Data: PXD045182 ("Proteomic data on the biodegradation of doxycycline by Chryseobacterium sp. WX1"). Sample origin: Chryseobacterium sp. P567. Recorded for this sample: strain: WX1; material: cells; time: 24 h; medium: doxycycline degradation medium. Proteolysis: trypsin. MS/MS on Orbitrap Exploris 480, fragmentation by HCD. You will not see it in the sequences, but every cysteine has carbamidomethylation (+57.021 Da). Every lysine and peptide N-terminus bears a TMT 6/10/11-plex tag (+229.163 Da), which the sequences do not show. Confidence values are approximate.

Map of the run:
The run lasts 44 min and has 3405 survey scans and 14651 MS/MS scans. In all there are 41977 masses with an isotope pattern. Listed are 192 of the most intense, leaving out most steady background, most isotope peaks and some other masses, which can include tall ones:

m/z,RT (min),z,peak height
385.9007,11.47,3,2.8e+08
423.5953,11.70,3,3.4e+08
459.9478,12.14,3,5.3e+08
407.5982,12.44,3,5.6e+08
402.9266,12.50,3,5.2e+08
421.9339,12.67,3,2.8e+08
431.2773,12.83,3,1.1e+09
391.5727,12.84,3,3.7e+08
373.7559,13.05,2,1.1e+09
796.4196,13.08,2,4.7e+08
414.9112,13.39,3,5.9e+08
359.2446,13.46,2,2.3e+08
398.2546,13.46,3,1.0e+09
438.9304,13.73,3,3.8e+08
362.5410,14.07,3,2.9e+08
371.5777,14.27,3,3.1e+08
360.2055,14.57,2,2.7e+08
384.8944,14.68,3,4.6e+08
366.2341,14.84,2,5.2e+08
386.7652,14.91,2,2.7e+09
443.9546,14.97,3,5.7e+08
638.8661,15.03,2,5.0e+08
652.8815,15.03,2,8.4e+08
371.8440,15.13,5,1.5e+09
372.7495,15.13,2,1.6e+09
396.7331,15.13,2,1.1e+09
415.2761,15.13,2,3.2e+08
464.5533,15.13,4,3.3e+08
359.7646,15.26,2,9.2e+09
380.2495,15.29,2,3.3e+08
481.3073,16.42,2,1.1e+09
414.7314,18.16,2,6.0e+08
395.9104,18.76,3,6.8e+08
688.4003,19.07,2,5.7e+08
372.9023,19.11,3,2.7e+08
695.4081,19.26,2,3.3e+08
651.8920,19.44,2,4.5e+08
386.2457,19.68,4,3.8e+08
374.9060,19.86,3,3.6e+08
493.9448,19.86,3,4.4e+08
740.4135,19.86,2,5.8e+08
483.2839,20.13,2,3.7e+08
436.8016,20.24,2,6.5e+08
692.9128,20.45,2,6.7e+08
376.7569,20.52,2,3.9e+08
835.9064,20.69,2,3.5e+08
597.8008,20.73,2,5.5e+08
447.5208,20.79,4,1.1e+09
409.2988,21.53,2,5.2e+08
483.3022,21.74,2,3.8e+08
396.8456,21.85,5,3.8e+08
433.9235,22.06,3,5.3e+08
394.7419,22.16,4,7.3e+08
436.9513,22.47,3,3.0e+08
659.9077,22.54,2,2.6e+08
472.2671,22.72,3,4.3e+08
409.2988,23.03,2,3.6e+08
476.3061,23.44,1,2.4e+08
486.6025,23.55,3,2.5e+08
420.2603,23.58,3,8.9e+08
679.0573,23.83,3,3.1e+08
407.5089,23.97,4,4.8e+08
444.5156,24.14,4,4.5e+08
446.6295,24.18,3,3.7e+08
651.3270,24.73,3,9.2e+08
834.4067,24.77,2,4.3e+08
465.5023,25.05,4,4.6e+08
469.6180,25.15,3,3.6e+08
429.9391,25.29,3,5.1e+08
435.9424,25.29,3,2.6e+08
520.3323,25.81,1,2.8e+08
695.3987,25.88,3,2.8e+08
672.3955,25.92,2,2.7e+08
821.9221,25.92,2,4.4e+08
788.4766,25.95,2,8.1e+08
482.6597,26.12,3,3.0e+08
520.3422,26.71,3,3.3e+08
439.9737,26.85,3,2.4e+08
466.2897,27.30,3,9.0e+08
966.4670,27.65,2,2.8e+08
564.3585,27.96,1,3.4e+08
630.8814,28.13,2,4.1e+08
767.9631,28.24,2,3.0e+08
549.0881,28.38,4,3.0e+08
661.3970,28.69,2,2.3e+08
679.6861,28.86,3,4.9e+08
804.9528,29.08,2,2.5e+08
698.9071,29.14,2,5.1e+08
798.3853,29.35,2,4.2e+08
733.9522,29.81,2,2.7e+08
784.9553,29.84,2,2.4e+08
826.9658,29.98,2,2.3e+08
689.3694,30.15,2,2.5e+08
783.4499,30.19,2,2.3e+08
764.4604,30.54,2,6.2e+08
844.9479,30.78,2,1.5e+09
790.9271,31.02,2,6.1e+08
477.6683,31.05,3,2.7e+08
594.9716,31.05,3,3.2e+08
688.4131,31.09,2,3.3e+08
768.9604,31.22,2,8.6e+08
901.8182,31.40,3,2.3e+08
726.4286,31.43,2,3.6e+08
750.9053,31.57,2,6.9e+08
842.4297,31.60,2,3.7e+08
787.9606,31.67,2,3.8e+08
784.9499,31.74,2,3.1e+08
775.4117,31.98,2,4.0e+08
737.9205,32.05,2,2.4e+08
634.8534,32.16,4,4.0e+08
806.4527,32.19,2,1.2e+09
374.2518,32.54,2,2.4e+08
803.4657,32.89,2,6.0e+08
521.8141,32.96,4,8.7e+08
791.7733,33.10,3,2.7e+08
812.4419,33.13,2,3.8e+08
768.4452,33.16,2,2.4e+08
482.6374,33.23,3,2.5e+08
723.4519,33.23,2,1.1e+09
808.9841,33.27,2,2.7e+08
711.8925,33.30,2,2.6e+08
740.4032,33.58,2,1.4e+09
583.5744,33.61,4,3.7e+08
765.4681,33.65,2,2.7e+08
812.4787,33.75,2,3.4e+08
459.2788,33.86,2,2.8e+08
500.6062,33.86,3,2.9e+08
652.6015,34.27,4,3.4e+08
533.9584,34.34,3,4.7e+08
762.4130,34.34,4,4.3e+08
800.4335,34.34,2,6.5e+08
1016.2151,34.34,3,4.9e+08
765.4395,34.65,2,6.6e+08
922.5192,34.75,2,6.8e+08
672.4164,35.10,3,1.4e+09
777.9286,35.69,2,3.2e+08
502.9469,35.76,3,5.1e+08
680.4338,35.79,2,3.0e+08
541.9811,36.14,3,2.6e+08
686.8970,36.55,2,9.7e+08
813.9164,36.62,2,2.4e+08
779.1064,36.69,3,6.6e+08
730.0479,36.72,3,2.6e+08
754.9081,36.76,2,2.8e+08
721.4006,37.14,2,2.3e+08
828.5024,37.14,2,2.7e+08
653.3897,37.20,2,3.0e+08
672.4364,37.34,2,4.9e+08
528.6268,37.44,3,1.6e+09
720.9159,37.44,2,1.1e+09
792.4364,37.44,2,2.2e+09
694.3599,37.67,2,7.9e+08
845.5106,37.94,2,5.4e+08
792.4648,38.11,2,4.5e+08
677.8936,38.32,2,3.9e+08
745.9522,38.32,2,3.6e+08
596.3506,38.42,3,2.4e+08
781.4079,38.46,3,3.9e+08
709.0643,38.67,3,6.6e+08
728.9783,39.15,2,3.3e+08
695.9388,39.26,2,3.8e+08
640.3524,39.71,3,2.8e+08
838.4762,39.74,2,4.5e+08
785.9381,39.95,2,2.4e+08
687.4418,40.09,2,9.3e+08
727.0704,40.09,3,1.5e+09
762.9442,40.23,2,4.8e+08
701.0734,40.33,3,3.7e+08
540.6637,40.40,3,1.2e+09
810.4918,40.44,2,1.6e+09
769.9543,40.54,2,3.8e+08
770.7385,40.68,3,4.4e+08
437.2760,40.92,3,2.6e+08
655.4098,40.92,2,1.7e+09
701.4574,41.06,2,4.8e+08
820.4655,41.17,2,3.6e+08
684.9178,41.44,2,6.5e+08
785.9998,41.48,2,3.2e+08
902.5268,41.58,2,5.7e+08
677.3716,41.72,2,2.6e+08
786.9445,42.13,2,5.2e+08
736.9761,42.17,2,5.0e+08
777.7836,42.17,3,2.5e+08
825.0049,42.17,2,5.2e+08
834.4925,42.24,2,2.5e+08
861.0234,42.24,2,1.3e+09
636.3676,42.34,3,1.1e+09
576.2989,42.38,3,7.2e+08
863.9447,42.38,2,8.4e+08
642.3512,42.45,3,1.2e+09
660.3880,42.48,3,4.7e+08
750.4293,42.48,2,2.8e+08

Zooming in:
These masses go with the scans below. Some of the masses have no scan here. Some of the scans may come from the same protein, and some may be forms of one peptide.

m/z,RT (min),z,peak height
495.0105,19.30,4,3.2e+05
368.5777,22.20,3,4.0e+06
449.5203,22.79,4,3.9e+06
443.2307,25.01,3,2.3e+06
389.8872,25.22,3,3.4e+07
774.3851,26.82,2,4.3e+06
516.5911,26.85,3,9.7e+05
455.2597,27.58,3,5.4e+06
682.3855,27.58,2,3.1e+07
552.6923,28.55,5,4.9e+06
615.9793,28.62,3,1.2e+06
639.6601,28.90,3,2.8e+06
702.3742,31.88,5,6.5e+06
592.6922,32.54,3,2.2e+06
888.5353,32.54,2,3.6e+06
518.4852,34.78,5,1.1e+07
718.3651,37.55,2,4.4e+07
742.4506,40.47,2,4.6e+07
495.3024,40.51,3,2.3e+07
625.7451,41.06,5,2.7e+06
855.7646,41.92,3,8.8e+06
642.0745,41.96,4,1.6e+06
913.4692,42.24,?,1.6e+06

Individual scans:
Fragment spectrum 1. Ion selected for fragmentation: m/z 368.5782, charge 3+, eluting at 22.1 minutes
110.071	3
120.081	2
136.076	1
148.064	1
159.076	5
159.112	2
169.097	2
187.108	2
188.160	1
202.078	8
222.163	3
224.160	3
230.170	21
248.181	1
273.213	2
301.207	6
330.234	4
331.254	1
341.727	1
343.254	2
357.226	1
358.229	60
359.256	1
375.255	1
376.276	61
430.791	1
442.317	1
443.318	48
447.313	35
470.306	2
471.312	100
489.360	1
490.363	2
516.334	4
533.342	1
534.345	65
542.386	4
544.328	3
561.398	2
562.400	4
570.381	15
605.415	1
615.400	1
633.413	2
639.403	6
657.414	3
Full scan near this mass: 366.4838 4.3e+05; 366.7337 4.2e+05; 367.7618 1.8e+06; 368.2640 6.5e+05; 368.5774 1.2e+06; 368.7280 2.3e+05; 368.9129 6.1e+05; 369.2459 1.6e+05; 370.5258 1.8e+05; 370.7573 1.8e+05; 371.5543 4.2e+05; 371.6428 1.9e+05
Peptide: AGIVSAK
Certainty: 95%
Other possibilities: AGLVSAK, 5%
Source protein: PDZ domain-containing protein (EU348_12490, A0A411DNM0, Chryseobacterium indologenes)
Assigned peaks (top candidate):
110.071	3	?
120.081	2	?
136.076	1	?
148.064	1	?
159.076	5	internal SA
159.112	2	internal VS-CO
169.097	2	internal VS-H2O
187.108	2	internal VS
188.160	1	?
202.078	8	?
222.163	3	?
224.160	3	y2(2+)
230.170	21	whole tag
248.181	1	?
273.213	2	a1
301.207	6	b1
330.234	4	a2
331.254	1	?
341.727	1	?
343.254	2	?
357.226	1	?
358.229	60	b2
359.256	1	?
375.255	1	?
376.276	61	y1
430.791	1	?
442.317	1	?
443.318	48	a3
447.313	35	y2
470.306	2	?
471.312	100	b3
489.360	1	?
490.363	2	?
516.334	4	y3-H2O
533.342	1	?
534.345	65	y3
542.386	4	a4
544.328	3	?
561.398	2	?
562.400	4	?
570.381	15	b4
605.415	1	?
615.400	1	y4-H2O
633.413	2	y4
639.403	6	b5-H2O
657.414	3	b5

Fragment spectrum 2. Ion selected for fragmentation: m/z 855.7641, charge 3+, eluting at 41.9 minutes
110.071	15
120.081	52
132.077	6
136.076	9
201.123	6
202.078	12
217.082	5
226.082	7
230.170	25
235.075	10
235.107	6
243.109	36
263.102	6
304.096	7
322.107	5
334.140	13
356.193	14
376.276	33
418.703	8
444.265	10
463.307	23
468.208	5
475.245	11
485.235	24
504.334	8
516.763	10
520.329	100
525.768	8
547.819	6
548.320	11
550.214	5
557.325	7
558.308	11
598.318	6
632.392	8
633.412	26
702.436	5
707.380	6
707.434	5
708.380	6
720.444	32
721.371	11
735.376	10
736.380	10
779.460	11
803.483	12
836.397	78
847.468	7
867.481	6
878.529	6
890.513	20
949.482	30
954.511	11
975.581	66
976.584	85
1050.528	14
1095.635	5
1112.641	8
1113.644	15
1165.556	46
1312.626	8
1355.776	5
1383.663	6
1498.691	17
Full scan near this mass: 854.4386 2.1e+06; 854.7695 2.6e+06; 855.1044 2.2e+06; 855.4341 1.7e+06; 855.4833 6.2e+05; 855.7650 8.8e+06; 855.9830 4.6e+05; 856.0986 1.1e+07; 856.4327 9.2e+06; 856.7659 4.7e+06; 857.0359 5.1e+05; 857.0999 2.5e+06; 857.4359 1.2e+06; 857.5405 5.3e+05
Peptide: VDNYDITDFADLSM(+15.99)SIGSK
Certainty: 99%
Source protein: PDZ domain-containing protein (EU348_12490, A0A411DNM0, Chryseobacterium indologenes)
Assigned peaks:
110.071	15	?
120.081	52	Imm-F
132.077	6	?
136.076	9	Imm-Y
201.123	6	internal LS
202.078	12	?
217.082	5	internal TD
226.082	7	?
230.170	25	whole tag
235.075	10	internal SM(+15.99)
235.107	6	internal DF-CO
243.109	36	?
263.102	6	internal DF
304.096	7	internal SM(+15.99)S-H2O
322.107	5	internal SM(+15.99)S
334.140	13	internal DFA
356.193	14	?
376.276	33	y1
418.703	8	?
444.265	10	b2
463.307	23	y2
468.208	5	?
475.245	11	?
485.235	24	?
504.334	8	?
516.763	10	?
520.329	100	y3
525.768	8	?
547.819	6	?
548.320	11	?
550.214	5	?
557.325	7	?
558.308	11	b3
598.318	6	?
632.392	8	?
633.412	26	y4
702.436	5	y5-H2O
707.380	6	?
707.434	5	?
708.380	6	?
720.444	32	y5
721.371	11	b4
735.376	10	?
736.380	10	?
779.460	11	?
803.483	12	y6-CH4SO
836.397	78	b5
847.468	7	?
867.481	6	y6
878.529	6	?
890.513	20	y7-CH4SO
949.482	30	b6
954.511	11	y7
975.581	66	?
976.584	85	?
1050.528	14	b7
1095.635	5	?
1112.641	8	?
1113.644	15	?
1165.556	46	b8
1312.626	8	b9
1355.776	5	?
1383.663	6	b10
1498.691	17	b11

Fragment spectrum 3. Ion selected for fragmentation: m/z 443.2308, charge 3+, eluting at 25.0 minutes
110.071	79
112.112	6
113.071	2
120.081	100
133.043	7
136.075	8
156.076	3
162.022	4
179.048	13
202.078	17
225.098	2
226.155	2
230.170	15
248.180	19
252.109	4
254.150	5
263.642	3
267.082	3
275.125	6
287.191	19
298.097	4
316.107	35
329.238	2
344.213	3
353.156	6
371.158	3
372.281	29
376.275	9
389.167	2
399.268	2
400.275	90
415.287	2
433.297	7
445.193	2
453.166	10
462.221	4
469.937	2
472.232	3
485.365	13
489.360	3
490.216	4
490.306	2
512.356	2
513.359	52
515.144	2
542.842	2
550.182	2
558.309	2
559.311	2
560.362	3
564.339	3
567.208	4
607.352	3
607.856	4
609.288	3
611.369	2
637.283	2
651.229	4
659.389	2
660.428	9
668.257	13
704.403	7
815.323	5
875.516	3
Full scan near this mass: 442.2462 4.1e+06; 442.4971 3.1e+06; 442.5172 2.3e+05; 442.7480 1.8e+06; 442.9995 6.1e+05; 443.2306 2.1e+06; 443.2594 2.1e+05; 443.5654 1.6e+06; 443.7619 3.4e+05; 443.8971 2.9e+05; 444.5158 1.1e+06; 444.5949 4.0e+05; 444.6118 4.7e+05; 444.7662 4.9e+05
Peptide: GLIFTNHHC
Certainty: 99%
Source protein: Dipeptidyl-peptidase (EU348_18435, A0A411DRR5, Chryseobacterium indologenes)
Assigned peaks:
110.071	79	Imm-H
112.112	6	?
113.071	2	?
120.081	100	Imm-F
133.043	7	Imm-C(cam)
136.075	8	?
156.076	3	?
162.022	4	?
179.048	13	y1
202.078	17	?
225.098	2	?
226.155	2	?
230.170	15	whole tag
248.180	19	?
252.109	4	internal NH
254.150	5	?
263.642	3	?
267.082	3	?
275.125	6	internal HH
287.191	19	b1
298.097	4	y2-H2O
316.107	35	y2
329.238	2	?
344.213	3	?
353.156	6	internal TNH
371.158	3	?
372.281	29	a2
376.275	9	?
389.167	2	internal NHH
399.268	2	?
400.275	90	b2
415.287	2	?
433.297	7	?
445.193	2	?
453.166	10	y3
462.221	4	?
469.937	2	?
472.232	3	?
485.365	13	a3
489.360	3	?
490.216	4	internal TNHH
490.306	2	?
512.356	2	?
513.359	52	b3
515.144	2	?
542.842	2	?
550.182	2	y4-NH3
558.309	2	?
559.311	2	?
560.362	3	?
564.339	3	?
567.208	4	y4
607.352	3	?
607.856	4	?
609.288	3	?
611.369	2	?
637.283	2	?
651.229	4	y5-NH3
659.389	2	?
660.428	9	b4
668.257	13	y5
704.403	7	?
815.323	5	y6
875.516	3	b6

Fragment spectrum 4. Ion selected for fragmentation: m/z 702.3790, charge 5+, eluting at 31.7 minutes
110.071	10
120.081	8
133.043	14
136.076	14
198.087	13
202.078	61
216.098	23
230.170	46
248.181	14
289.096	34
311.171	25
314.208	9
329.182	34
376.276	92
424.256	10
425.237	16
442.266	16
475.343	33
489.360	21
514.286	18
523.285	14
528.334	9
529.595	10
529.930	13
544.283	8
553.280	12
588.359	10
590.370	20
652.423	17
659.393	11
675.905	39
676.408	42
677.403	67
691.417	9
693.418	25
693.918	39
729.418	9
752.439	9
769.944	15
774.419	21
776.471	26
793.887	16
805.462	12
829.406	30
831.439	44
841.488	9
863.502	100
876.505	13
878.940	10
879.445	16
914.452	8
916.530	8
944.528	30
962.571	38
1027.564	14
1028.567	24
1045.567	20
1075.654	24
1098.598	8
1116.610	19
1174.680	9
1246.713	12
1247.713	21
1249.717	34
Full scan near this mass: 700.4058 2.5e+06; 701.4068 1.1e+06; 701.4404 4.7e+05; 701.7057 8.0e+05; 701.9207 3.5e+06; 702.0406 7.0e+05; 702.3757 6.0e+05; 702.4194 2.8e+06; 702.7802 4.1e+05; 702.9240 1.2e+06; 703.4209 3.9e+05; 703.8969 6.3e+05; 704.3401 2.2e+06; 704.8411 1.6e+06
Peptide: GLIFTNHHCGYGAVAAASTPEKDYLK
Certainty: 90%
Source protein: Dipeptidyl-peptidase (EU348_18435, A0A411DRR5, Chryseobacterium indologenes)
Assigned peaks:
110.071	10	Imm-H
120.081	8	Imm-F
133.043	14	Imm-C(cam)
136.076	14	Imm-Y
198.087	13	?
202.078	61	?
216.098	23	?
230.170	46	whole tag
248.181	14	?
289.096	34	?
311.171	25	?
314.208	9	?
329.182	34	?
376.276	92	y1
424.256	10	?
425.237	16	?
442.266	16	?
475.343	33	?
489.360	21	y2
514.286	18	?
523.285	14	?
528.334	9	?
529.595	10	b12(3+)
529.930	13	b12(3+) M+1
544.283	8	?
553.280	12	b13(3+)
588.359	10	?
590.370	20	?
652.423	17	y3
659.393	11	?
675.905	39	y7(2+)
676.408	42	y7(2+) M+1
677.403	67	?
691.417	9	?
693.418	25	?
693.918	39	?
729.418	9	?
752.439	9	?
769.944	15	y9(2+)
774.419	21	?
776.471	26	?
793.887	16	b12(2+)
805.462	12	y10(2+)
829.406	30	b13(2+)
831.439	44	?
841.488	9	?
863.502	100	?
876.505	13	y12(2+)
878.940	10	b14(2+)
879.445	16	b14(2+) M+1
914.452	8	b15(2+)
916.530	8	?
944.528	30	?
962.571	38	?
1027.564	14	?
1028.567	24	?
1045.567	20	?
1075.654	24	?
1098.598	8	?
1116.610	19	?
1174.680	9	?
1246.713	12	?
1247.713	21	?
1249.717	34	?

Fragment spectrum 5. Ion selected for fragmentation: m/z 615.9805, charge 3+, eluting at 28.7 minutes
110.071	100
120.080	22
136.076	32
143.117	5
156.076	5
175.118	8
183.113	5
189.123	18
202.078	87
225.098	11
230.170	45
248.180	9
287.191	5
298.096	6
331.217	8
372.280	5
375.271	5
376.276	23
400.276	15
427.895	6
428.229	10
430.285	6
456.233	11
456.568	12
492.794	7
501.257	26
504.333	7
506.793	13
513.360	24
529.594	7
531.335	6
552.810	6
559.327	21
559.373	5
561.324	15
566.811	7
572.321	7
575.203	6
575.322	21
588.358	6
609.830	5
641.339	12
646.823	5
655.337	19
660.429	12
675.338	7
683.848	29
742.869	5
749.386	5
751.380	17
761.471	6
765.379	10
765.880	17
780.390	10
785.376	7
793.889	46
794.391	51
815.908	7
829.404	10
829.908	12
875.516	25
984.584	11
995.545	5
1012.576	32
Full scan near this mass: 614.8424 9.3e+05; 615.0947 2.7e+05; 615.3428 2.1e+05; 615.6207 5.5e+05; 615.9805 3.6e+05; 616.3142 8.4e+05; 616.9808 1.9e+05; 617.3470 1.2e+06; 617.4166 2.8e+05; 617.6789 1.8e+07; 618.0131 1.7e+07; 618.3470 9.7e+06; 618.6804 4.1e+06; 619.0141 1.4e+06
Relative to scan 3, this peptide measures about 518.25 Da heavier. Shared peaks include that scan's b1, b2, b3, b4 and b6.
Peptide: GLIFTNHHCGYGAVA
Certainty: 99%
Source protein: Dipeptidyl-peptidase (EU348_18435, A0A411DRR5, Chryseobacterium indologenes)
Assigned peaks:
110.071	100	Imm-H
120.080	22	Imm-F
136.076	32	Imm-Y
143.117	5	?
156.076	5	?
175.118	8	?
183.113	5	?
189.123	18	y2
202.078	87	?
225.098	11	?
230.170	45	whole tag
248.180	9	?
287.191	5	b1
298.096	6	internal HC
331.217	8	?
372.280	5	a2
375.271	5	?
376.276	23	?
400.276	15	b2
427.895	6	?
428.229	10	?
430.285	6	?
456.233	11	?
456.568	12	?
492.794	7	?
501.257	26	?
504.333	7	?
506.793	13	b7(2+)
513.360	24	b3
529.594	7	?
531.335	6	?
552.810	6	?
559.327	21	?
559.373	5	?
561.324	15	?
566.811	7	b8-NH3(2+)
572.321	7	?
575.203	6	?
575.322	21	b8(2+)
588.358	6	?
609.830	5	?
641.339	12	?
646.823	5	b9-NH3(2+)
655.337	19	b9(2+)
660.429	12	b4
675.338	7	b10-NH3(2+)
683.848	29	b10(2+)
742.869	5	?
749.386	5	?
751.380	17	?
761.471	6	b5
765.379	10	b11(2+)
765.880	17	b11(2+) M+1
780.390	10	?
785.376	7	b12-NH3(2+)
793.889	46	b12(2+)
794.391	51	b12(2+) M+1
815.908	7	?
829.404	10	b13(2+)
829.908	12	b13(2+) M+1
875.516	25	b6
984.584	11	a7
995.545	5	b7-NH3
1012.576	32	b7

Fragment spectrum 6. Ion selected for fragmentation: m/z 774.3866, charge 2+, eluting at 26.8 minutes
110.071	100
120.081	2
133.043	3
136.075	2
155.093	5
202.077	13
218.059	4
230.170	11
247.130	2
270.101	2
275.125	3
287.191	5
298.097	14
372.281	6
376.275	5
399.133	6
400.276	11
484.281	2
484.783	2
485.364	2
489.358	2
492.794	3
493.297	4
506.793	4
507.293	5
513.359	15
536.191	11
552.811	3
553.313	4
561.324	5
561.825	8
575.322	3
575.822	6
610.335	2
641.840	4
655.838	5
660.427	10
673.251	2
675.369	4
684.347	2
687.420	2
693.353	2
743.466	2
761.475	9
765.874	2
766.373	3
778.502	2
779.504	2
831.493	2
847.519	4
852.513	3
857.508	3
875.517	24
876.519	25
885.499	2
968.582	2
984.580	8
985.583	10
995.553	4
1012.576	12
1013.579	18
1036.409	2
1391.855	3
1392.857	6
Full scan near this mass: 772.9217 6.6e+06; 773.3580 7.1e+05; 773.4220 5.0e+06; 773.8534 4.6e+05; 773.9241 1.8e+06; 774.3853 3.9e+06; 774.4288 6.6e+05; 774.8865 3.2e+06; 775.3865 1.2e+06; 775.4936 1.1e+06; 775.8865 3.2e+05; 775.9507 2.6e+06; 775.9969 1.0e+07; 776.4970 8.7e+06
Compared with scan 3, this peptide measures about 220.09 Da heavier. Recurring here: scan 3's b1, b2, b3, b4 and b6. Shifted by that mass: that scan's y1 to 399.133 (y3 here), y2 to 536.191 (y4 here), y3 to 673.251 (y5 here).
Peptide: GLIFTNHHCGY
Certainty: 99%
Source protein: Dipeptidyl-peptidase (EU348_18435, A0A411DRR5, Chryseobacterium indologenes)
Assigned peaks:
110.071	100	Imm-H
120.081	2	Imm-F
133.043	3	Imm-C(cam)
136.075	2	Imm-Y
155.093	5	?
202.077	13	?
218.059	4	internal CG
230.170	11	whole tag
247.130	2	internal HH-CO
270.101	2	internal HC-CO
275.125	3	internal HH
287.191	5	b1
298.097	14	internal HC
372.281	6	a2
376.275	5	?
399.133	6	y3
400.276	11	b2
484.281	2	?
484.783	2	?
485.364	2	a3
489.358	2	?
492.794	3	?
493.297	4	?
506.793	4	b7(2+)
507.293	5	b7(2+) M+1
513.359	15	b3
536.191	11	y4
552.811	3	?
553.313	4	?
561.324	5	?
561.825	8	?
575.322	3	b8(2+)
575.822	6	?
610.335	2	?
641.840	4	?
655.838	5	?
660.427	10	b4
673.251	2	y5
675.369	4	?
684.347	2	?
687.420	2	?
693.353	2	?
743.466	2	b5-H2O
761.475	9	b5
765.874	2	precursor-NH3(2+)
766.373	3	precursor-NH3(2+) M+1
778.502	2	?
779.504	2	?
831.493	2	?
847.519	4	a6
852.513	3	?
857.508	3	b6-H2O
875.517	24	b6
876.519	25	b6 M+1
885.499	2	?
968.582	2	?
984.580	8	a7
985.583	10	a7 M+1
995.553	4	b7-NH3
1012.576	12	b7
1013.579	18	?
1036.409	2	?
1391.855	3	?
1392.857	6	?

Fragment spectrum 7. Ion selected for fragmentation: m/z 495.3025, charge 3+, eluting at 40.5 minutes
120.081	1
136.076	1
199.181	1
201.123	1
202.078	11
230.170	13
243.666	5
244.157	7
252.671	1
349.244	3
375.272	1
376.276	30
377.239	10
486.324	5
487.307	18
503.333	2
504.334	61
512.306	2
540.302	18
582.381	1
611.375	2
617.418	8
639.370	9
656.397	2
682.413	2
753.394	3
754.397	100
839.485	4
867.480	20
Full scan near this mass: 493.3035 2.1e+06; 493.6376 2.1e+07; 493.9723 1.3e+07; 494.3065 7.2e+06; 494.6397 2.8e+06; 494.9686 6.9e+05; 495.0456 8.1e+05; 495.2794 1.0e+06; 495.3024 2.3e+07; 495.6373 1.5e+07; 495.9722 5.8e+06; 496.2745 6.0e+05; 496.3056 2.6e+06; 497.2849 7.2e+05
Peptide: FYVDLIQK
Certainty: 99%
Source protein: Acyl-CoA thioesterase (EU348_12725, A0A411DNP9, Chryseobacterium indologenes)
Assigned peaks:
120.081	1	Imm-F
136.076	1	Imm-Y
199.181	1	?
201.123	1	?
202.078	11	?
230.170	13	whole tag
243.666	5	?
244.157	7	y2-NH3(2+)
252.671	1	y2(2+)
349.244	3	a1
375.272	1	?
376.276	30	y1
377.239	10	b1
486.324	5	y2-H2O
487.307	18	y2-NH3
503.333	2	?
504.334	61	y2
512.306	2	a2
540.302	18	b2
582.381	1	?
611.375	2	a3
617.418	8	y3
639.370	9	b3
656.397	2	?
682.413	2	?
753.394	3	?
754.397	100	b4
839.485	4	a5
867.480	20	b5

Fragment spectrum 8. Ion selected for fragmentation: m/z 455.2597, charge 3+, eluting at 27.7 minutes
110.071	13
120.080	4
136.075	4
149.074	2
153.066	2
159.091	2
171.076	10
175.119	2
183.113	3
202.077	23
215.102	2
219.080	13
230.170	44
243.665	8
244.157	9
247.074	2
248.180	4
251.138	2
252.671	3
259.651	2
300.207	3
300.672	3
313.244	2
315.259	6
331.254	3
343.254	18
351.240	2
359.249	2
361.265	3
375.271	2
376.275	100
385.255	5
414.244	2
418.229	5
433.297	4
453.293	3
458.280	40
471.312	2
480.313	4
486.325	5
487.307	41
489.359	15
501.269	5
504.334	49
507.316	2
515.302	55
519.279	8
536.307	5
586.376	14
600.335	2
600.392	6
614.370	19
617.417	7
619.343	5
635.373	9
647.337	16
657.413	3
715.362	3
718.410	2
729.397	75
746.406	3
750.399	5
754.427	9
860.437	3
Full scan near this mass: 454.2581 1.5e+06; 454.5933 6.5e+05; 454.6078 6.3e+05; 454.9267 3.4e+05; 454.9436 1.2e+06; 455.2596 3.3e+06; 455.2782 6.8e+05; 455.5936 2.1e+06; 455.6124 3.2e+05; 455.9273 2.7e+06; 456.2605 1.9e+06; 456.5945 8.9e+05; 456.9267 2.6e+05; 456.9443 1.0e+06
Peptide: LN(+0.98)GVDMQK
Certainty: 99%
Source protein: Dipeptidyl-peptidase (EU348_18435, A0A411DRR5, Chryseobacterium indologenes)
Assigned peaks:
110.071	13	?
120.080	4	?
136.075	4	?
149.074	2	?
153.066	2	?
159.091	2	?
171.076	10	?
175.119	2	?
183.113	3	?
202.077	23	?
215.102	2	internal VD
219.080	13	internal DM-CO
230.170	44	whole tag
243.665	8	?
244.157	9	y2-NH3(2+)
247.074	2	internal DM
248.180	4	?
251.138	2	?
252.671	3	y2(2+)
259.651	2	?
300.207	3	?
300.672	3	?
313.244	2	?
315.259	6	a1
331.254	3	?
343.254	18	b1
351.240	2	?
359.249	2	y1-NH3
361.265	3	?
375.271	2	?
376.275	100	y1
385.255	5	?
414.244	2	?
418.229	5	?
433.297	4	?
453.293	3	?
458.280	40	b2
471.312	2	?
480.313	4	?
486.325	5	y2-H2O
487.307	41	a3
489.359	15	?
501.269	5	?
504.334	49	y2
507.316	2	?
515.302	55	b3
519.279	8	?
536.307	5	?
586.376	14	a4
600.335	2	?
600.392	6	?
614.370	19	b4
617.417	7	?
619.343	5	?
635.373	9	y3
647.337	16	?
657.413	3	?
715.362	3	?
718.410	2	?
729.397	75	b5
746.406	3	?
750.399	5	y4
754.427	9	?
860.437	3	b6

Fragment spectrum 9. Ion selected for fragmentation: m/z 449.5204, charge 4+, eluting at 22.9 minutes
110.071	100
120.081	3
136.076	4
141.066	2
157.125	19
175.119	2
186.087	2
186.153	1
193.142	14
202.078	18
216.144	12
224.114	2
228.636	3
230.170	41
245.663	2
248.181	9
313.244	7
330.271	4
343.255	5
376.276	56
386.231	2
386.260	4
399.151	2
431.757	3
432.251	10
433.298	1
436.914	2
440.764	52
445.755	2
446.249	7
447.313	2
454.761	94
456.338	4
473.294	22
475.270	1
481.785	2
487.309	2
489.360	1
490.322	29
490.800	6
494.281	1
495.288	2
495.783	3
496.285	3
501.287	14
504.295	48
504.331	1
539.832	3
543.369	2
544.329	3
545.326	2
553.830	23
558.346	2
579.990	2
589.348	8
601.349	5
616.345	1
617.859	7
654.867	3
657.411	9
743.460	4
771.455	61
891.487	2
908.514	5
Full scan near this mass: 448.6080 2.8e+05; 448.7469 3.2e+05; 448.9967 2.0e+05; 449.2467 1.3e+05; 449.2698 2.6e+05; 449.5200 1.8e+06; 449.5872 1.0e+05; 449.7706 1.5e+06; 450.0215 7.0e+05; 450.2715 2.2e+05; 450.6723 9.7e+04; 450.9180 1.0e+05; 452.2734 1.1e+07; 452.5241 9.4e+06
Peptide: IISNNHVVAGANK
Certainty: 99%
Source protein: PDZ domain-containing protein (EU348_12490, A0A411DNM0, Chryseobacterium indologenes)
Assigned peaks:
110.071	100	Imm-H
120.081	3	?
136.076	4	?
141.066	2	?
157.125	19	?
175.119	2	?
186.087	2	internal AN
186.153	1	?
193.142	14	?
202.078	18	?
216.144	12	?
224.114	2	?
228.636	3	?
230.170	41	whole tag
245.663	2	y2(2+)
248.181	9	?
313.244	7	?
330.271	4	?
343.255	5	b1
376.276	56	y1
386.231	2	y6-NH3(2+)
386.260	4	?
399.151	2	?
431.757	3	?
432.251	10	?
433.298	1	?
436.914	2	?
440.764	52	?
445.755	2	b6-H2O(2+)
446.249	7	b6-NH3(2+)
447.313	2	?
454.761	94	b6(2+)
456.338	4	b2
473.294	22	y2-NH3
475.270	1	?
481.785	2	?
487.309	2	?
489.360	1	?
490.322	29	y2
490.800	6	?
494.281	1	?
495.288	2	b7-H2O(2+)
495.783	3	b7-NH3(2+)
496.285	3	b7-NH3(2+) M+1
501.287	14	?
504.295	48	b7(2+)
504.331	1	?
539.832	3	?
543.369	2	b3
544.329	3	y3-NH3
545.326	2	?
553.830	23	b8(2+)
558.346	2	?
579.990	2	?
589.348	8	b9(2+)
601.349	5	y4-NH3
616.345	1	?
617.859	7	b10(2+)
654.867	3	?
657.411	9	b4
743.460	4	a5
771.455	61	b5
891.487	2	b6-NH3
908.514	5	b6

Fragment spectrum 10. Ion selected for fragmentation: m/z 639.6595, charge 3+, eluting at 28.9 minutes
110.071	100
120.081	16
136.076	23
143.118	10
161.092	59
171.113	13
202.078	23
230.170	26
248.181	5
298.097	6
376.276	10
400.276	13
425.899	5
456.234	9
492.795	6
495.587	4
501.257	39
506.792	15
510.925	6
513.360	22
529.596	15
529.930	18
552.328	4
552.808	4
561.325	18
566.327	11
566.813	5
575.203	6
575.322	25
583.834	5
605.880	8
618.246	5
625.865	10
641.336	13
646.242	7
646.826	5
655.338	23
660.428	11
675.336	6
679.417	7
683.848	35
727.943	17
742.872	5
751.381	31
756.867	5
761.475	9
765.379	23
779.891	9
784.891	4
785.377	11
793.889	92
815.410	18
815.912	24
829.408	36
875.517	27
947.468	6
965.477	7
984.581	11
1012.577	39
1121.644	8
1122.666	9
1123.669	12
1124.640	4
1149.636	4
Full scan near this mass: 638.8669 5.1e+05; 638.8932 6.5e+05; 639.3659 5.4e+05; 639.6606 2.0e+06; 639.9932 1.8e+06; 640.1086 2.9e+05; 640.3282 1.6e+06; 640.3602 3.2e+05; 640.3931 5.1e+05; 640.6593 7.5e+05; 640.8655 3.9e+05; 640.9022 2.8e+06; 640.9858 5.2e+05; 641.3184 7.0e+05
Relative to scan 5, the neutral mass is about 71.04 Da heavier. The peaks in common include that scan's b7, b7(2+), b8(2+), b9(2+), b10(2+), b11(2+), b12(2+) and b13(2+).
Peptide: GLIFTNHHCGYGAVAA
Certainty: 99%
Source protein: Dipeptidyl-peptidase (EU348_18435, A0A411DRR5, Chryseobacterium indologenes)
Assigned peaks:
110.071	100	Imm-H
120.081	16	Imm-F
136.076	23	Imm-Y
143.118	10	internal AV-CO
161.092	59	y2
171.113	13	internal AV
202.078	23	?
230.170	26	whole tag
248.181	5	?
298.097	6	internal HC
376.276	10	?
400.276	13	b2
425.899	5	?
456.234	9	?
492.795	6	?
495.587	4	?
501.257	39	?
506.792	15	b7(2+)
510.925	6	?
513.360	22	b3
529.596	15	?
529.930	18	?
552.328	4	?
552.808	4	?
561.325	18	?
566.327	11	?
566.813	5	b8-NH3(2+)
575.203	6	?
575.322	25	b8(2+)
583.834	5	?
605.880	8	?
618.246	5	?
625.865	10	?
641.336	13	?
646.242	7	?
646.826	5	b9-NH3(2+)
655.338	23	b9(2+)
660.428	11	b4
675.336	6	b10-NH3(2+)
679.417	7	?
683.848	35	b10(2+)
727.943	17	?
742.872	5	?
751.381	31	?
756.867	5	b11-NH3(2+)
761.475	9	b5
765.379	23	b11(2+)
779.891	9	?
784.891	4	b12-H2O(2+)
785.377	11	b12-NH3(2+)
793.889	92	b12(2+)
815.410	18	?
815.912	24	?
829.408	36	b13(2+)
875.517	27	b6
947.468	6	?
965.477	7	?
984.581	11	a7
1012.577	39	b7
1121.644	8	a8
1122.666	9	?
1123.669	12	?
1124.640	4	?
1149.636	4	b8

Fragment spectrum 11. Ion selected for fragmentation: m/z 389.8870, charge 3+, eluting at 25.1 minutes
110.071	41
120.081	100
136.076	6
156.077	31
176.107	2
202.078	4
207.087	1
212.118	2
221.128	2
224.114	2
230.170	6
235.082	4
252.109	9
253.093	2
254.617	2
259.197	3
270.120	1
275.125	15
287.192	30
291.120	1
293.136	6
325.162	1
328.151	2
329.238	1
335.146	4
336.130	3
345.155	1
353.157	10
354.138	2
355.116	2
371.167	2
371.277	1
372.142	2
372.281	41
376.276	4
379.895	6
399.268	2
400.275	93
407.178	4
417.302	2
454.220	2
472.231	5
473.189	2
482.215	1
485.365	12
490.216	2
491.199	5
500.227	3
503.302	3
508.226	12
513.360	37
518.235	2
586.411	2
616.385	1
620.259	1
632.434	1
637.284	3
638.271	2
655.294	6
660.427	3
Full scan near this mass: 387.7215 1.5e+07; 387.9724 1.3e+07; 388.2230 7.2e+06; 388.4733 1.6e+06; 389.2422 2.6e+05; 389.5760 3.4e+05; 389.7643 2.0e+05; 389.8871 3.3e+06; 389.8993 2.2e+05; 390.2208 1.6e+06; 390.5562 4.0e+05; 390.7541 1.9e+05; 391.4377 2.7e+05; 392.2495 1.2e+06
Relative to scan 3, the neutral mass is about 160.03 Da lighter. Shared peaks include that scan's b1, b2, b3 and b4. Shifted by that mass: that scan's y2 to 156.077 (y1 here), y3 to 293.136 (y2 here), y4 to 407.178 (y3 here), y5 to 508.226 (y4 here), y6 to 655.294 (y5 here).
Peptide: GLIFTNHH
Certainty: 99%
Source protein: Dipeptidyl-peptidase (EU348_18435, A0A411DRR5, Chryseobacterium indologenes)
Assigned peaks:
110.071	41	Imm-H
120.081	100	Imm-F
136.076	6	?
156.077	31	y1
176.107	2	?
202.078	4	?
207.087	1	?
212.118	2	?
221.128	2	?
224.114	2	internal NH-CO
230.170	6	whole tag
235.082	4	?
252.109	9	internal NH
253.093	2	?
254.617	2	y4(2+)
259.197	3	a1
270.120	1	?
275.125	15	y2-H2O
287.192	30	b1
291.120	1	?
293.136	6	y2
325.162	1	?
328.151	2	y5(2+)
329.238	1	?
335.146	4	internal TNH-H2O
336.130	3	?
345.155	1	?
353.157	10	internal TNH
354.138	2	?
355.116	2	?
371.167	2	?
371.277	1	?
372.142	2	?
372.281	41	a2
376.276	4	?
379.895	6	?
399.268	2	?
400.275	93	b2
407.178	4	y3
417.302	2	?
454.220	2	?
472.231	5	?
473.189	2	?
482.215	1	?
485.365	12	a3
490.216	2	y4-H2O
491.199	5	y4-NH3
500.227	3	internal FTNH
503.302	3	?
508.226	12	y4
513.360	37	b3
518.235	2	?
586.411	2	?
616.385	1	?
620.259	1	?
632.434	1	a4
637.284	3	y5-H2O
638.271	2	y5-NH3
655.294	6	y5
660.427	3	b4

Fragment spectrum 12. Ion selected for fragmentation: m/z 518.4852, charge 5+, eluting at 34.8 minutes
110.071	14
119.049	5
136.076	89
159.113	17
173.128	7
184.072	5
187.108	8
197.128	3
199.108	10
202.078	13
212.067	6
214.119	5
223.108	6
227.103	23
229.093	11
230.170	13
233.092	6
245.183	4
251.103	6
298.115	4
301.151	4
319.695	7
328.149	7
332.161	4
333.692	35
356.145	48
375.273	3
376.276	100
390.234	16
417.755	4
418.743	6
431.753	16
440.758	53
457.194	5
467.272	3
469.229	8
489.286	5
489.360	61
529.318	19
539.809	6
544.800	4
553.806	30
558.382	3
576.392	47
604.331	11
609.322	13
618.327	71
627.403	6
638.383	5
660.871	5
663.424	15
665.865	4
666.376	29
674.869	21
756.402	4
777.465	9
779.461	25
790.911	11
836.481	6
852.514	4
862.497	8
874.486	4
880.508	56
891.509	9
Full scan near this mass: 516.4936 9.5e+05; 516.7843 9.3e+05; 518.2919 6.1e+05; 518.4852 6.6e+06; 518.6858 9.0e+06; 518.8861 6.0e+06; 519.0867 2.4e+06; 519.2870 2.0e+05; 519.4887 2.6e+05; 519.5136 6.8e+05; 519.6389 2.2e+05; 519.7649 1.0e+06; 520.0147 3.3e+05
Peptide: EGLHLTPEEIYSVNNSSLK
Certainty: 99%
Source protein: Dipeptidyl-peptidase (EU348_18435, A0A411DRR5, Chryseobacterium indologenes)
Assigned peaks:
110.071	14	Imm-H
119.049	5	?
136.076	89	Imm-Y
159.113	17	internal SV-CO
173.128	7	?
184.072	5	?
187.108	8	internal SV
197.128	3	?
199.108	10	internal TP
202.078	13	?
212.067	6	?
214.119	5	internal VN
223.108	6	internal YS-CO
227.103	23	internal PE
229.093	11	internal NN
230.170	13	whole tag
233.092	6	internal YS-H2O
245.183	4	y2(2+)
251.103	6	internal YS
298.115	4	?
301.151	4	internal SVN
319.695	7	?
328.149	7	internal TPE
332.161	4	?
333.692	35	b4(2+)
356.145	48	internal PEE
375.273	3	?
376.276	100	y1
390.234	16	b5(2+)
417.755	4	?
418.743	6	?
431.753	16	b6-H2O(2+)
440.758	53	b6(2+)
457.194	5	internal TPEE
467.272	3	?
469.229	8	internal PEEI
489.286	5	b7(2+)
489.360	61	y2
529.318	19	b3
539.809	6	?
544.800	4	b8-H2O(2+)
553.806	30	b8(2+)
558.382	3	y3-H2O
576.392	47	y3
604.331	11	?
609.322	13	b9-H2O(2+)
618.327	71	b9(2+)
627.403	6	?
638.383	5	a4
660.871	5	?
663.424	15	y4
665.865	4	b10-H2O(2+)
666.376	29	b4
674.869	21	b10(2+)
756.402	4	b11(2+)
777.465	9	y5
779.461	25	b5
790.911	11	b12-H2O(2+)
836.481	6	?
852.514	4	a6
862.497	8	b6-H2O
874.486	4	y6-NH3
880.508	56	b6
891.509	9	y6

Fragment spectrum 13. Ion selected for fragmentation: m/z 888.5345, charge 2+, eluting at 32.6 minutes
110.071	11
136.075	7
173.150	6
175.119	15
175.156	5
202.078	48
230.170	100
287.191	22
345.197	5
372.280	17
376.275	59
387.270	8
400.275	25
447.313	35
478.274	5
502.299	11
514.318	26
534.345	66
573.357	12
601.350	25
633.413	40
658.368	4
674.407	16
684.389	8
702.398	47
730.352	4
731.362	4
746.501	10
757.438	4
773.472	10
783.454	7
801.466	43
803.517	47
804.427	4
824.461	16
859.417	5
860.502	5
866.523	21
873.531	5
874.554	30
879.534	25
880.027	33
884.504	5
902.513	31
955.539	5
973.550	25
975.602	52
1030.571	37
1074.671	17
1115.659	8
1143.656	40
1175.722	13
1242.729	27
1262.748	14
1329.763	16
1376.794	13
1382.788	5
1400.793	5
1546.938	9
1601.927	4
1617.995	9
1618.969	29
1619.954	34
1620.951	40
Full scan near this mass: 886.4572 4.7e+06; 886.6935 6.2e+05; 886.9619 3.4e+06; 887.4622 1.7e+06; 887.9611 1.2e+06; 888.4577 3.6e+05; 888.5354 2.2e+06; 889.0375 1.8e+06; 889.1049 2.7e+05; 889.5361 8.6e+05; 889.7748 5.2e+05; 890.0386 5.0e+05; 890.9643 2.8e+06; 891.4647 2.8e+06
Against scan 1, the neutral mass is about 672.34 Da heavier. Shared peaks include scan 1's y1, y2, y3 and y4. Moved by the same mass: scan 1's b1 to 973.550 (b8 here), b2 to 1030.571 (b9 here), b3 to 1143.656 (b10 here), b4 to 1242.729 (b11 here), b5 to 1329.763 (b12 here).
Peptide: GLNSTVTAGIVSAK
Certainty: 99%
Source protein: PDZ domain-containing protein (EU348_12490, A0A411DNM0, Chryseobacterium indologenes)
Assigned peaks:
110.071	11	?
136.075	7	?
173.150	6	?
175.119	15	?
175.156	5	?
202.078	48	?
230.170	100	whole tag
287.191	22	b1
345.197	5	?
372.280	17	a2
376.275	59	y1
387.270	8	?
400.275	25	b2
447.313	35	y2
478.274	5	?
502.299	11	?
514.318	26	b3
534.345	66	y3
573.357	12	a4
601.350	25	b4
633.413	40	y4
658.368	4	?
674.407	16	a5
684.389	8	b5-H2O
702.398	47	b5
730.352	4	?
731.362	4	?
746.501	10	y5
757.438	4	?
773.472	10	a6
783.454	7	b6-H2O
801.466	43	b6
803.517	47	y6
804.427	4	?
824.461	16	?
859.417	5	?
860.502	5	?
866.523	21	?
873.531	5	?
874.554	30	y7
879.534	25	precursor-H2O(2+)
880.027	33	precursor-NH3(2+)
884.504	5	b7-H2O
902.513	31	b7
955.539	5	b8-H2O
973.550	25	b8
975.602	52	y8
1030.571	37	b9
1074.671	17	y9
1115.659	8	a10
1143.656	40	b10
1175.722	13	y10
1242.729	27	b11
1262.748	14	y11
1329.763	16	b12
1376.794	13	y12
1382.788	5	b13-H2O
1400.793	5	b13
1546.938	9	?
1601.927	4	?
1617.995	9	?
1618.969	29	?
1619.954	34	?
1620.951	40	?

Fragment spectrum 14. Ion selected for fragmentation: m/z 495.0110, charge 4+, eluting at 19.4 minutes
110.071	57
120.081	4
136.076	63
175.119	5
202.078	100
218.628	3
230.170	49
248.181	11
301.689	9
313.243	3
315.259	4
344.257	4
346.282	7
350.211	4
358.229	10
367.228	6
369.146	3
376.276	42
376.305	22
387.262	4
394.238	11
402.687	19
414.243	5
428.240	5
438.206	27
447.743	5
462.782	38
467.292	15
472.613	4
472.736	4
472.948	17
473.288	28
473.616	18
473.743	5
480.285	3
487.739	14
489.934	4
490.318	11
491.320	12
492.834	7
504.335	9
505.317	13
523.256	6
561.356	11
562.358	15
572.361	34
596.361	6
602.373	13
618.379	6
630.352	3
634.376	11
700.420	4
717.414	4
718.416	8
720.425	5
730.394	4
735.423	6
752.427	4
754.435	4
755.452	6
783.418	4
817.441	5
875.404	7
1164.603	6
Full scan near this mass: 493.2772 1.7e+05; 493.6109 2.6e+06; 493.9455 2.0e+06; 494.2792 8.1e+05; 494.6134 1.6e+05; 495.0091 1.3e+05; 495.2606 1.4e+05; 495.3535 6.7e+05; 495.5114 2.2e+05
Peptide: HCGYGAVAAASTPEK
Certainty: 99%
Source protein: Dipeptidyl-peptidase (EU348_18435, A0A411DRR5, Chryseobacterium indologenes)
Assigned peaks:
110.071	57	Imm-H
120.081	4	?
136.076	63	Imm-Y
175.119	5	?
202.078	100	?
218.628	3	?
230.170	49	whole tag
248.181	11	?
301.689	9	y3(2+)
313.243	3	?
315.259	4	?
344.257	4	?
346.282	7	?
350.211	4	?
358.229	10	?
367.228	6	b1
369.146	3	?
376.276	42	y1
376.305	22	?
387.262	4	?
394.238	11	?
402.687	19	b5(2+)
414.243	5	?
428.240	5	?
438.206	27	b6(2+)
447.743	5	?
462.782	38	?
467.292	15	?
472.613	4	?
472.736	4	?
472.948	17	?
473.288	28	?
473.616	18	?
473.743	5	?
480.285	3	?
487.739	14	b7(2+)
489.934	4	?
490.318	11	?
491.320	12	?
492.834	7	?
504.335	9	?
505.317	13	y2
523.256	6	b8(2+)
561.356	11	?
562.358	15	?
572.361	34	?
596.361	6	?
602.373	13	y3
618.379	6	?
630.352	3	?
634.376	11	?
700.420	4	?
717.414	4	?
718.416	8	?
720.425	5	?
730.394	4	?
735.423	6	?
752.427	4	?
754.435	4	?
755.452	6	?
783.418	4	?
817.441	5	?
875.404	7	b6
1164.603	6	?

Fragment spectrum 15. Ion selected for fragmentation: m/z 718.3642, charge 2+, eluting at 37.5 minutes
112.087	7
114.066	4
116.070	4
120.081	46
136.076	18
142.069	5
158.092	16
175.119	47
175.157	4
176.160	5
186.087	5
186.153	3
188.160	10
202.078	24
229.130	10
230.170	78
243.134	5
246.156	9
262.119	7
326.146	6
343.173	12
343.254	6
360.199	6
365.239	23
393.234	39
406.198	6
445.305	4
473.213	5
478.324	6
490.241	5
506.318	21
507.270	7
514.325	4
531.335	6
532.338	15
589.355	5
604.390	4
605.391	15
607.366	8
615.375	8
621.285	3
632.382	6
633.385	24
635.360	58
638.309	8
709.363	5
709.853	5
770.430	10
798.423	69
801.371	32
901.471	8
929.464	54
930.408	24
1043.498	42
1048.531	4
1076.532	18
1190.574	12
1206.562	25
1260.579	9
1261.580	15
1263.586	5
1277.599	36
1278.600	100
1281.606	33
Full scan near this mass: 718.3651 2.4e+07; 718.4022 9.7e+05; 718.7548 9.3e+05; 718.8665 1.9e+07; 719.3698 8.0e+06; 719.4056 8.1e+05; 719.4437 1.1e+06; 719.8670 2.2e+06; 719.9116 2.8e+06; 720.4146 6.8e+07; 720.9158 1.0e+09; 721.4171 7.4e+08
Peptide: YLEYMFNAR
Certainty: 99%
Source protein: Acyl-CoA thioesterase (EU348_12725, A0A411DNP9, Chryseobacterium indologenes)
Assigned peaks:
112.087	7	Imm-R-NH3
114.066	4	?
116.070	4	?
120.081	46	Imm-F
136.076	18	Imm-Y
142.069	5	?
158.092	16	y1-NH3
175.119	47	y1
175.157	4	?
176.160	5	?
186.087	5	internal NA
186.153	3	?
188.160	10	?
202.078	24	?
229.130	10	y2-NH3
230.170	78	whole tag
243.134	5	internal LE
246.156	9	y2
262.119	7	internal FN
326.146	6	?
343.173	12	y3-NH3
343.254	6	?
360.199	6	y3
365.239	23	a1
393.234	39	b1
406.198	6	internal LEY
445.305	4	?
473.213	5	?
478.324	6	a2
490.241	5	y4-NH3
506.318	21	b2
507.270	7	y4
514.325	4	?
531.335	6	?
532.338	15	?
589.355	5	?
604.390	4	?
605.391	15	?
607.366	8	a3
615.375	8	?
621.285	3	y5-NH3
632.382	6	?
633.385	24	?
635.360	58	b3
638.309	8	y5
709.363	5	precursor-H2O(2+)
709.853	5	precursor-NH3(2+)
770.430	10	a4
798.423	69	b4
801.371	32	y6
901.471	8	a5
929.464	54	b5
930.408	24	y7
1043.498	42	y8
1048.531	4	a6
1076.532	18	b6
1190.574	12	b7
1206.562	25	?
1260.579	9	?
1261.580	15	?
1263.586	5	?
1277.599	36	?
1278.600	100	?
1281.606	33	?

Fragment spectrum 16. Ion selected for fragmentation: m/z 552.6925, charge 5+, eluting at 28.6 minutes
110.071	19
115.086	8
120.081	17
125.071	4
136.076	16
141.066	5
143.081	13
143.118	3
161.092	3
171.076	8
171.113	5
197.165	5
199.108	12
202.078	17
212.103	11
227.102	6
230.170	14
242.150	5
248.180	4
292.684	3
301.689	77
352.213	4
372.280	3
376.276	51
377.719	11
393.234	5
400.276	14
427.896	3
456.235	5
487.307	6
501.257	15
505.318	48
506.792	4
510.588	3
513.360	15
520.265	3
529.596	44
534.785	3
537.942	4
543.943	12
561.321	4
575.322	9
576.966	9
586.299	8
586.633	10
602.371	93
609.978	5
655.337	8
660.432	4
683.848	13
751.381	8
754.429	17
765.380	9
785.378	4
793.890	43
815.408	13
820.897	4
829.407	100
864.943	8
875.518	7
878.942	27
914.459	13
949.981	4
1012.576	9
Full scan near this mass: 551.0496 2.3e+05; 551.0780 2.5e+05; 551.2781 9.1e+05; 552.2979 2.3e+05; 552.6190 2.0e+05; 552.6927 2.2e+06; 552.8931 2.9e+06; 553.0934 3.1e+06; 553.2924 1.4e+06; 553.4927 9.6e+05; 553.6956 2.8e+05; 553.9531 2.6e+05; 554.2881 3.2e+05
Compared with scan 4, the neutral mass is about 748.43 Da lighter. Shared peaks include that scan's b12(2+), b12(3+), b13(2+), b14(2+), b15(2+) and y1. Moved by the same mass, divided by the ion's charge: scan 4's y7(2+) to 301.689 (y3(2+) here).
Peptide: GLIFTNHHCGYGAVAAASTPEK
Certainty: 99%
Source protein: Dipeptidyl-peptidase (EU348_18435, A0A411DRR5, Chryseobacterium indologenes)
Assigned peaks:
110.071	19	Imm-H
115.086	8	internal AA-CO
120.081	17	Imm-F
125.071	4	?
136.076	16	Imm-Y
141.066	5	?
143.081	13	internal AA
143.118	3	internal AV-CO
161.092	3	?
171.076	8	?
171.113	5	internal AV
197.165	5	?
199.108	12	internal TP
202.078	17	?
212.103	11	?
227.102	6	internal PE
230.170	14	whole tag
242.150	5	internal AVA
248.180	4	?
292.684	3	y3-H2O(2+)
301.689	77	y3(2+)
352.213	4	y4(2+)
372.280	3	a2
376.276	51	y1
377.719	11	?
393.234	5	?
400.276	14	b2
427.896	3	?
456.235	5	b10(3+)
487.307	6	y2-H2O
501.257	15	?
505.318	48	y2
506.792	4	b7(2+)
510.588	3	b11(3+)
513.360	15	b3
520.265	3	?
529.596	44	b12(3+)
534.785	3	?
537.942	4	?
543.943	12	?
561.321	4	?
575.322	9	b8(2+)
576.966	9	?
586.299	8	b14(3+)
586.633	10	b14(3+) M+1
602.371	93	y3
609.978	5	b15(3+)
655.337	8	b9(2+)
660.432	4	b4
683.848	13	b10(2+)
751.381	8	?
754.429	17	?
765.380	9	b11(2+)
785.378	4	b12-NH3(2+)
793.890	43	b12(2+)
815.408	13	?
820.897	4	b13-NH3(2+)
829.407	100	b13(2+)
864.943	8	?
875.518	7	b6
878.942	27	b14(2+)
914.459	13	b15(2+)
949.981	4	b16(2+)
1012.576	9	b7

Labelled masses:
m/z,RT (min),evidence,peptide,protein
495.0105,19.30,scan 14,HCGYGAVAAASTPEK,Dipeptidyl-peptidase (A0A411DRR5)
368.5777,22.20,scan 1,AGIVSAK,PDZ domain-containing protein (A0A411DNM0)
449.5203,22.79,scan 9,IISNNHVVAGANK,PDZ domain-containing protein (A0A411DNM0)
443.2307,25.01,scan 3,GLIFTNHHC,Dipeptidyl-peptidase (A0A411DRR5)
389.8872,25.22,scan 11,GLIFTNHH,Dipeptidyl-peptidase (A0A411DRR5)
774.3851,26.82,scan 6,GLIFTNHHCGY,Dipeptidyl-peptidase (A0A411DRR5)
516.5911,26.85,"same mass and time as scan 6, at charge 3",GLIFTNHHCGY,Dipeptidyl-peptidase (A0A411DRR5)
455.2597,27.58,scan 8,LN(+0.98)GVDMQK,Dipeptidyl-peptidase (A0A411DRR5)
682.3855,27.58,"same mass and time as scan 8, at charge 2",LN(+0.98)GVDMQK,Dipeptidyl-peptidase (A0A411DRR5)
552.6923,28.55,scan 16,GLIFTNHHCGYGAVAAASTPEK,Dipeptidyl-peptidase (A0A411DRR5)
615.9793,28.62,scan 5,GLIFTNHHCGYGAVA,Dipeptidyl-peptidase (A0A411DRR5)
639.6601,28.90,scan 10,GLIFTNHHCGYGAVAA,Dipeptidyl-peptidase (A0A411DRR5)
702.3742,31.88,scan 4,GLIFTNHHCGYGAVAAASTPEKDYLK,Dipeptidyl-peptidase (A0A411DRR5)
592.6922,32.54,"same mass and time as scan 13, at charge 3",GLNSTVTAGIVSAK,PDZ domain-containing protein (A0A411DNM0)
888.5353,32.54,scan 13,GLNSTVTAGIVSAK,PDZ domain-containing protein (A0A411DNM0)
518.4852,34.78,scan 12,EGLHLTPEEIYSVNNSSLK,Dipeptidyl-peptidase (A0A411DRR5)
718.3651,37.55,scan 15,YLEYMFNAR,Acyl-CoA thioesterase (A0A411DNP9)
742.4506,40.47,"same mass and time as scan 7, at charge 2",FYVDLIQK,Acyl-CoA thioesterase (A0A411DNP9)
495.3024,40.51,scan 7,FYVDLIQK,Acyl-CoA thioesterase (A0A411DNP9)
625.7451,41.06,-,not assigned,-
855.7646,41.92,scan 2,VDNYDITDFADLSM(+15.99)SIGSK,PDZ domain-containing protein (A0A411DNM0)
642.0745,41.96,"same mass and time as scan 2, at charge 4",VDNYDITDFADLSM(+15.99)SIGSK,PDZ domain-containing protein (A0A411DNM0)
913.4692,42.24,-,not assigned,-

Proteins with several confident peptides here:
- Scans 1, 2, 9 and 13: 4 peptides of PDZ domain-containing protein (EU348_12490, A0A411DNM0, Chryseobacterium indologenes). These scans cover residues 133-145, 204-217 and 359-377 of its 508 residues.
- Scans 3, 4, 5, 6, 8, 10, 11, 12, 14 and 16: 10 peptides of Dipeptidyl-peptidase (EU348_18435, A0A411DRR5, Chryseobacterium indologenes). These scans cover residues 32-58 and 77-102 of its 734 residues.
- Scans 7 and 15: 2 peptides of Acyl-CoA thioesterase (EU348_12725, A0A411DNP9, Chryseobacterium indologenes). These scans cover residues 27-35 and 137-144 of its 161 residues.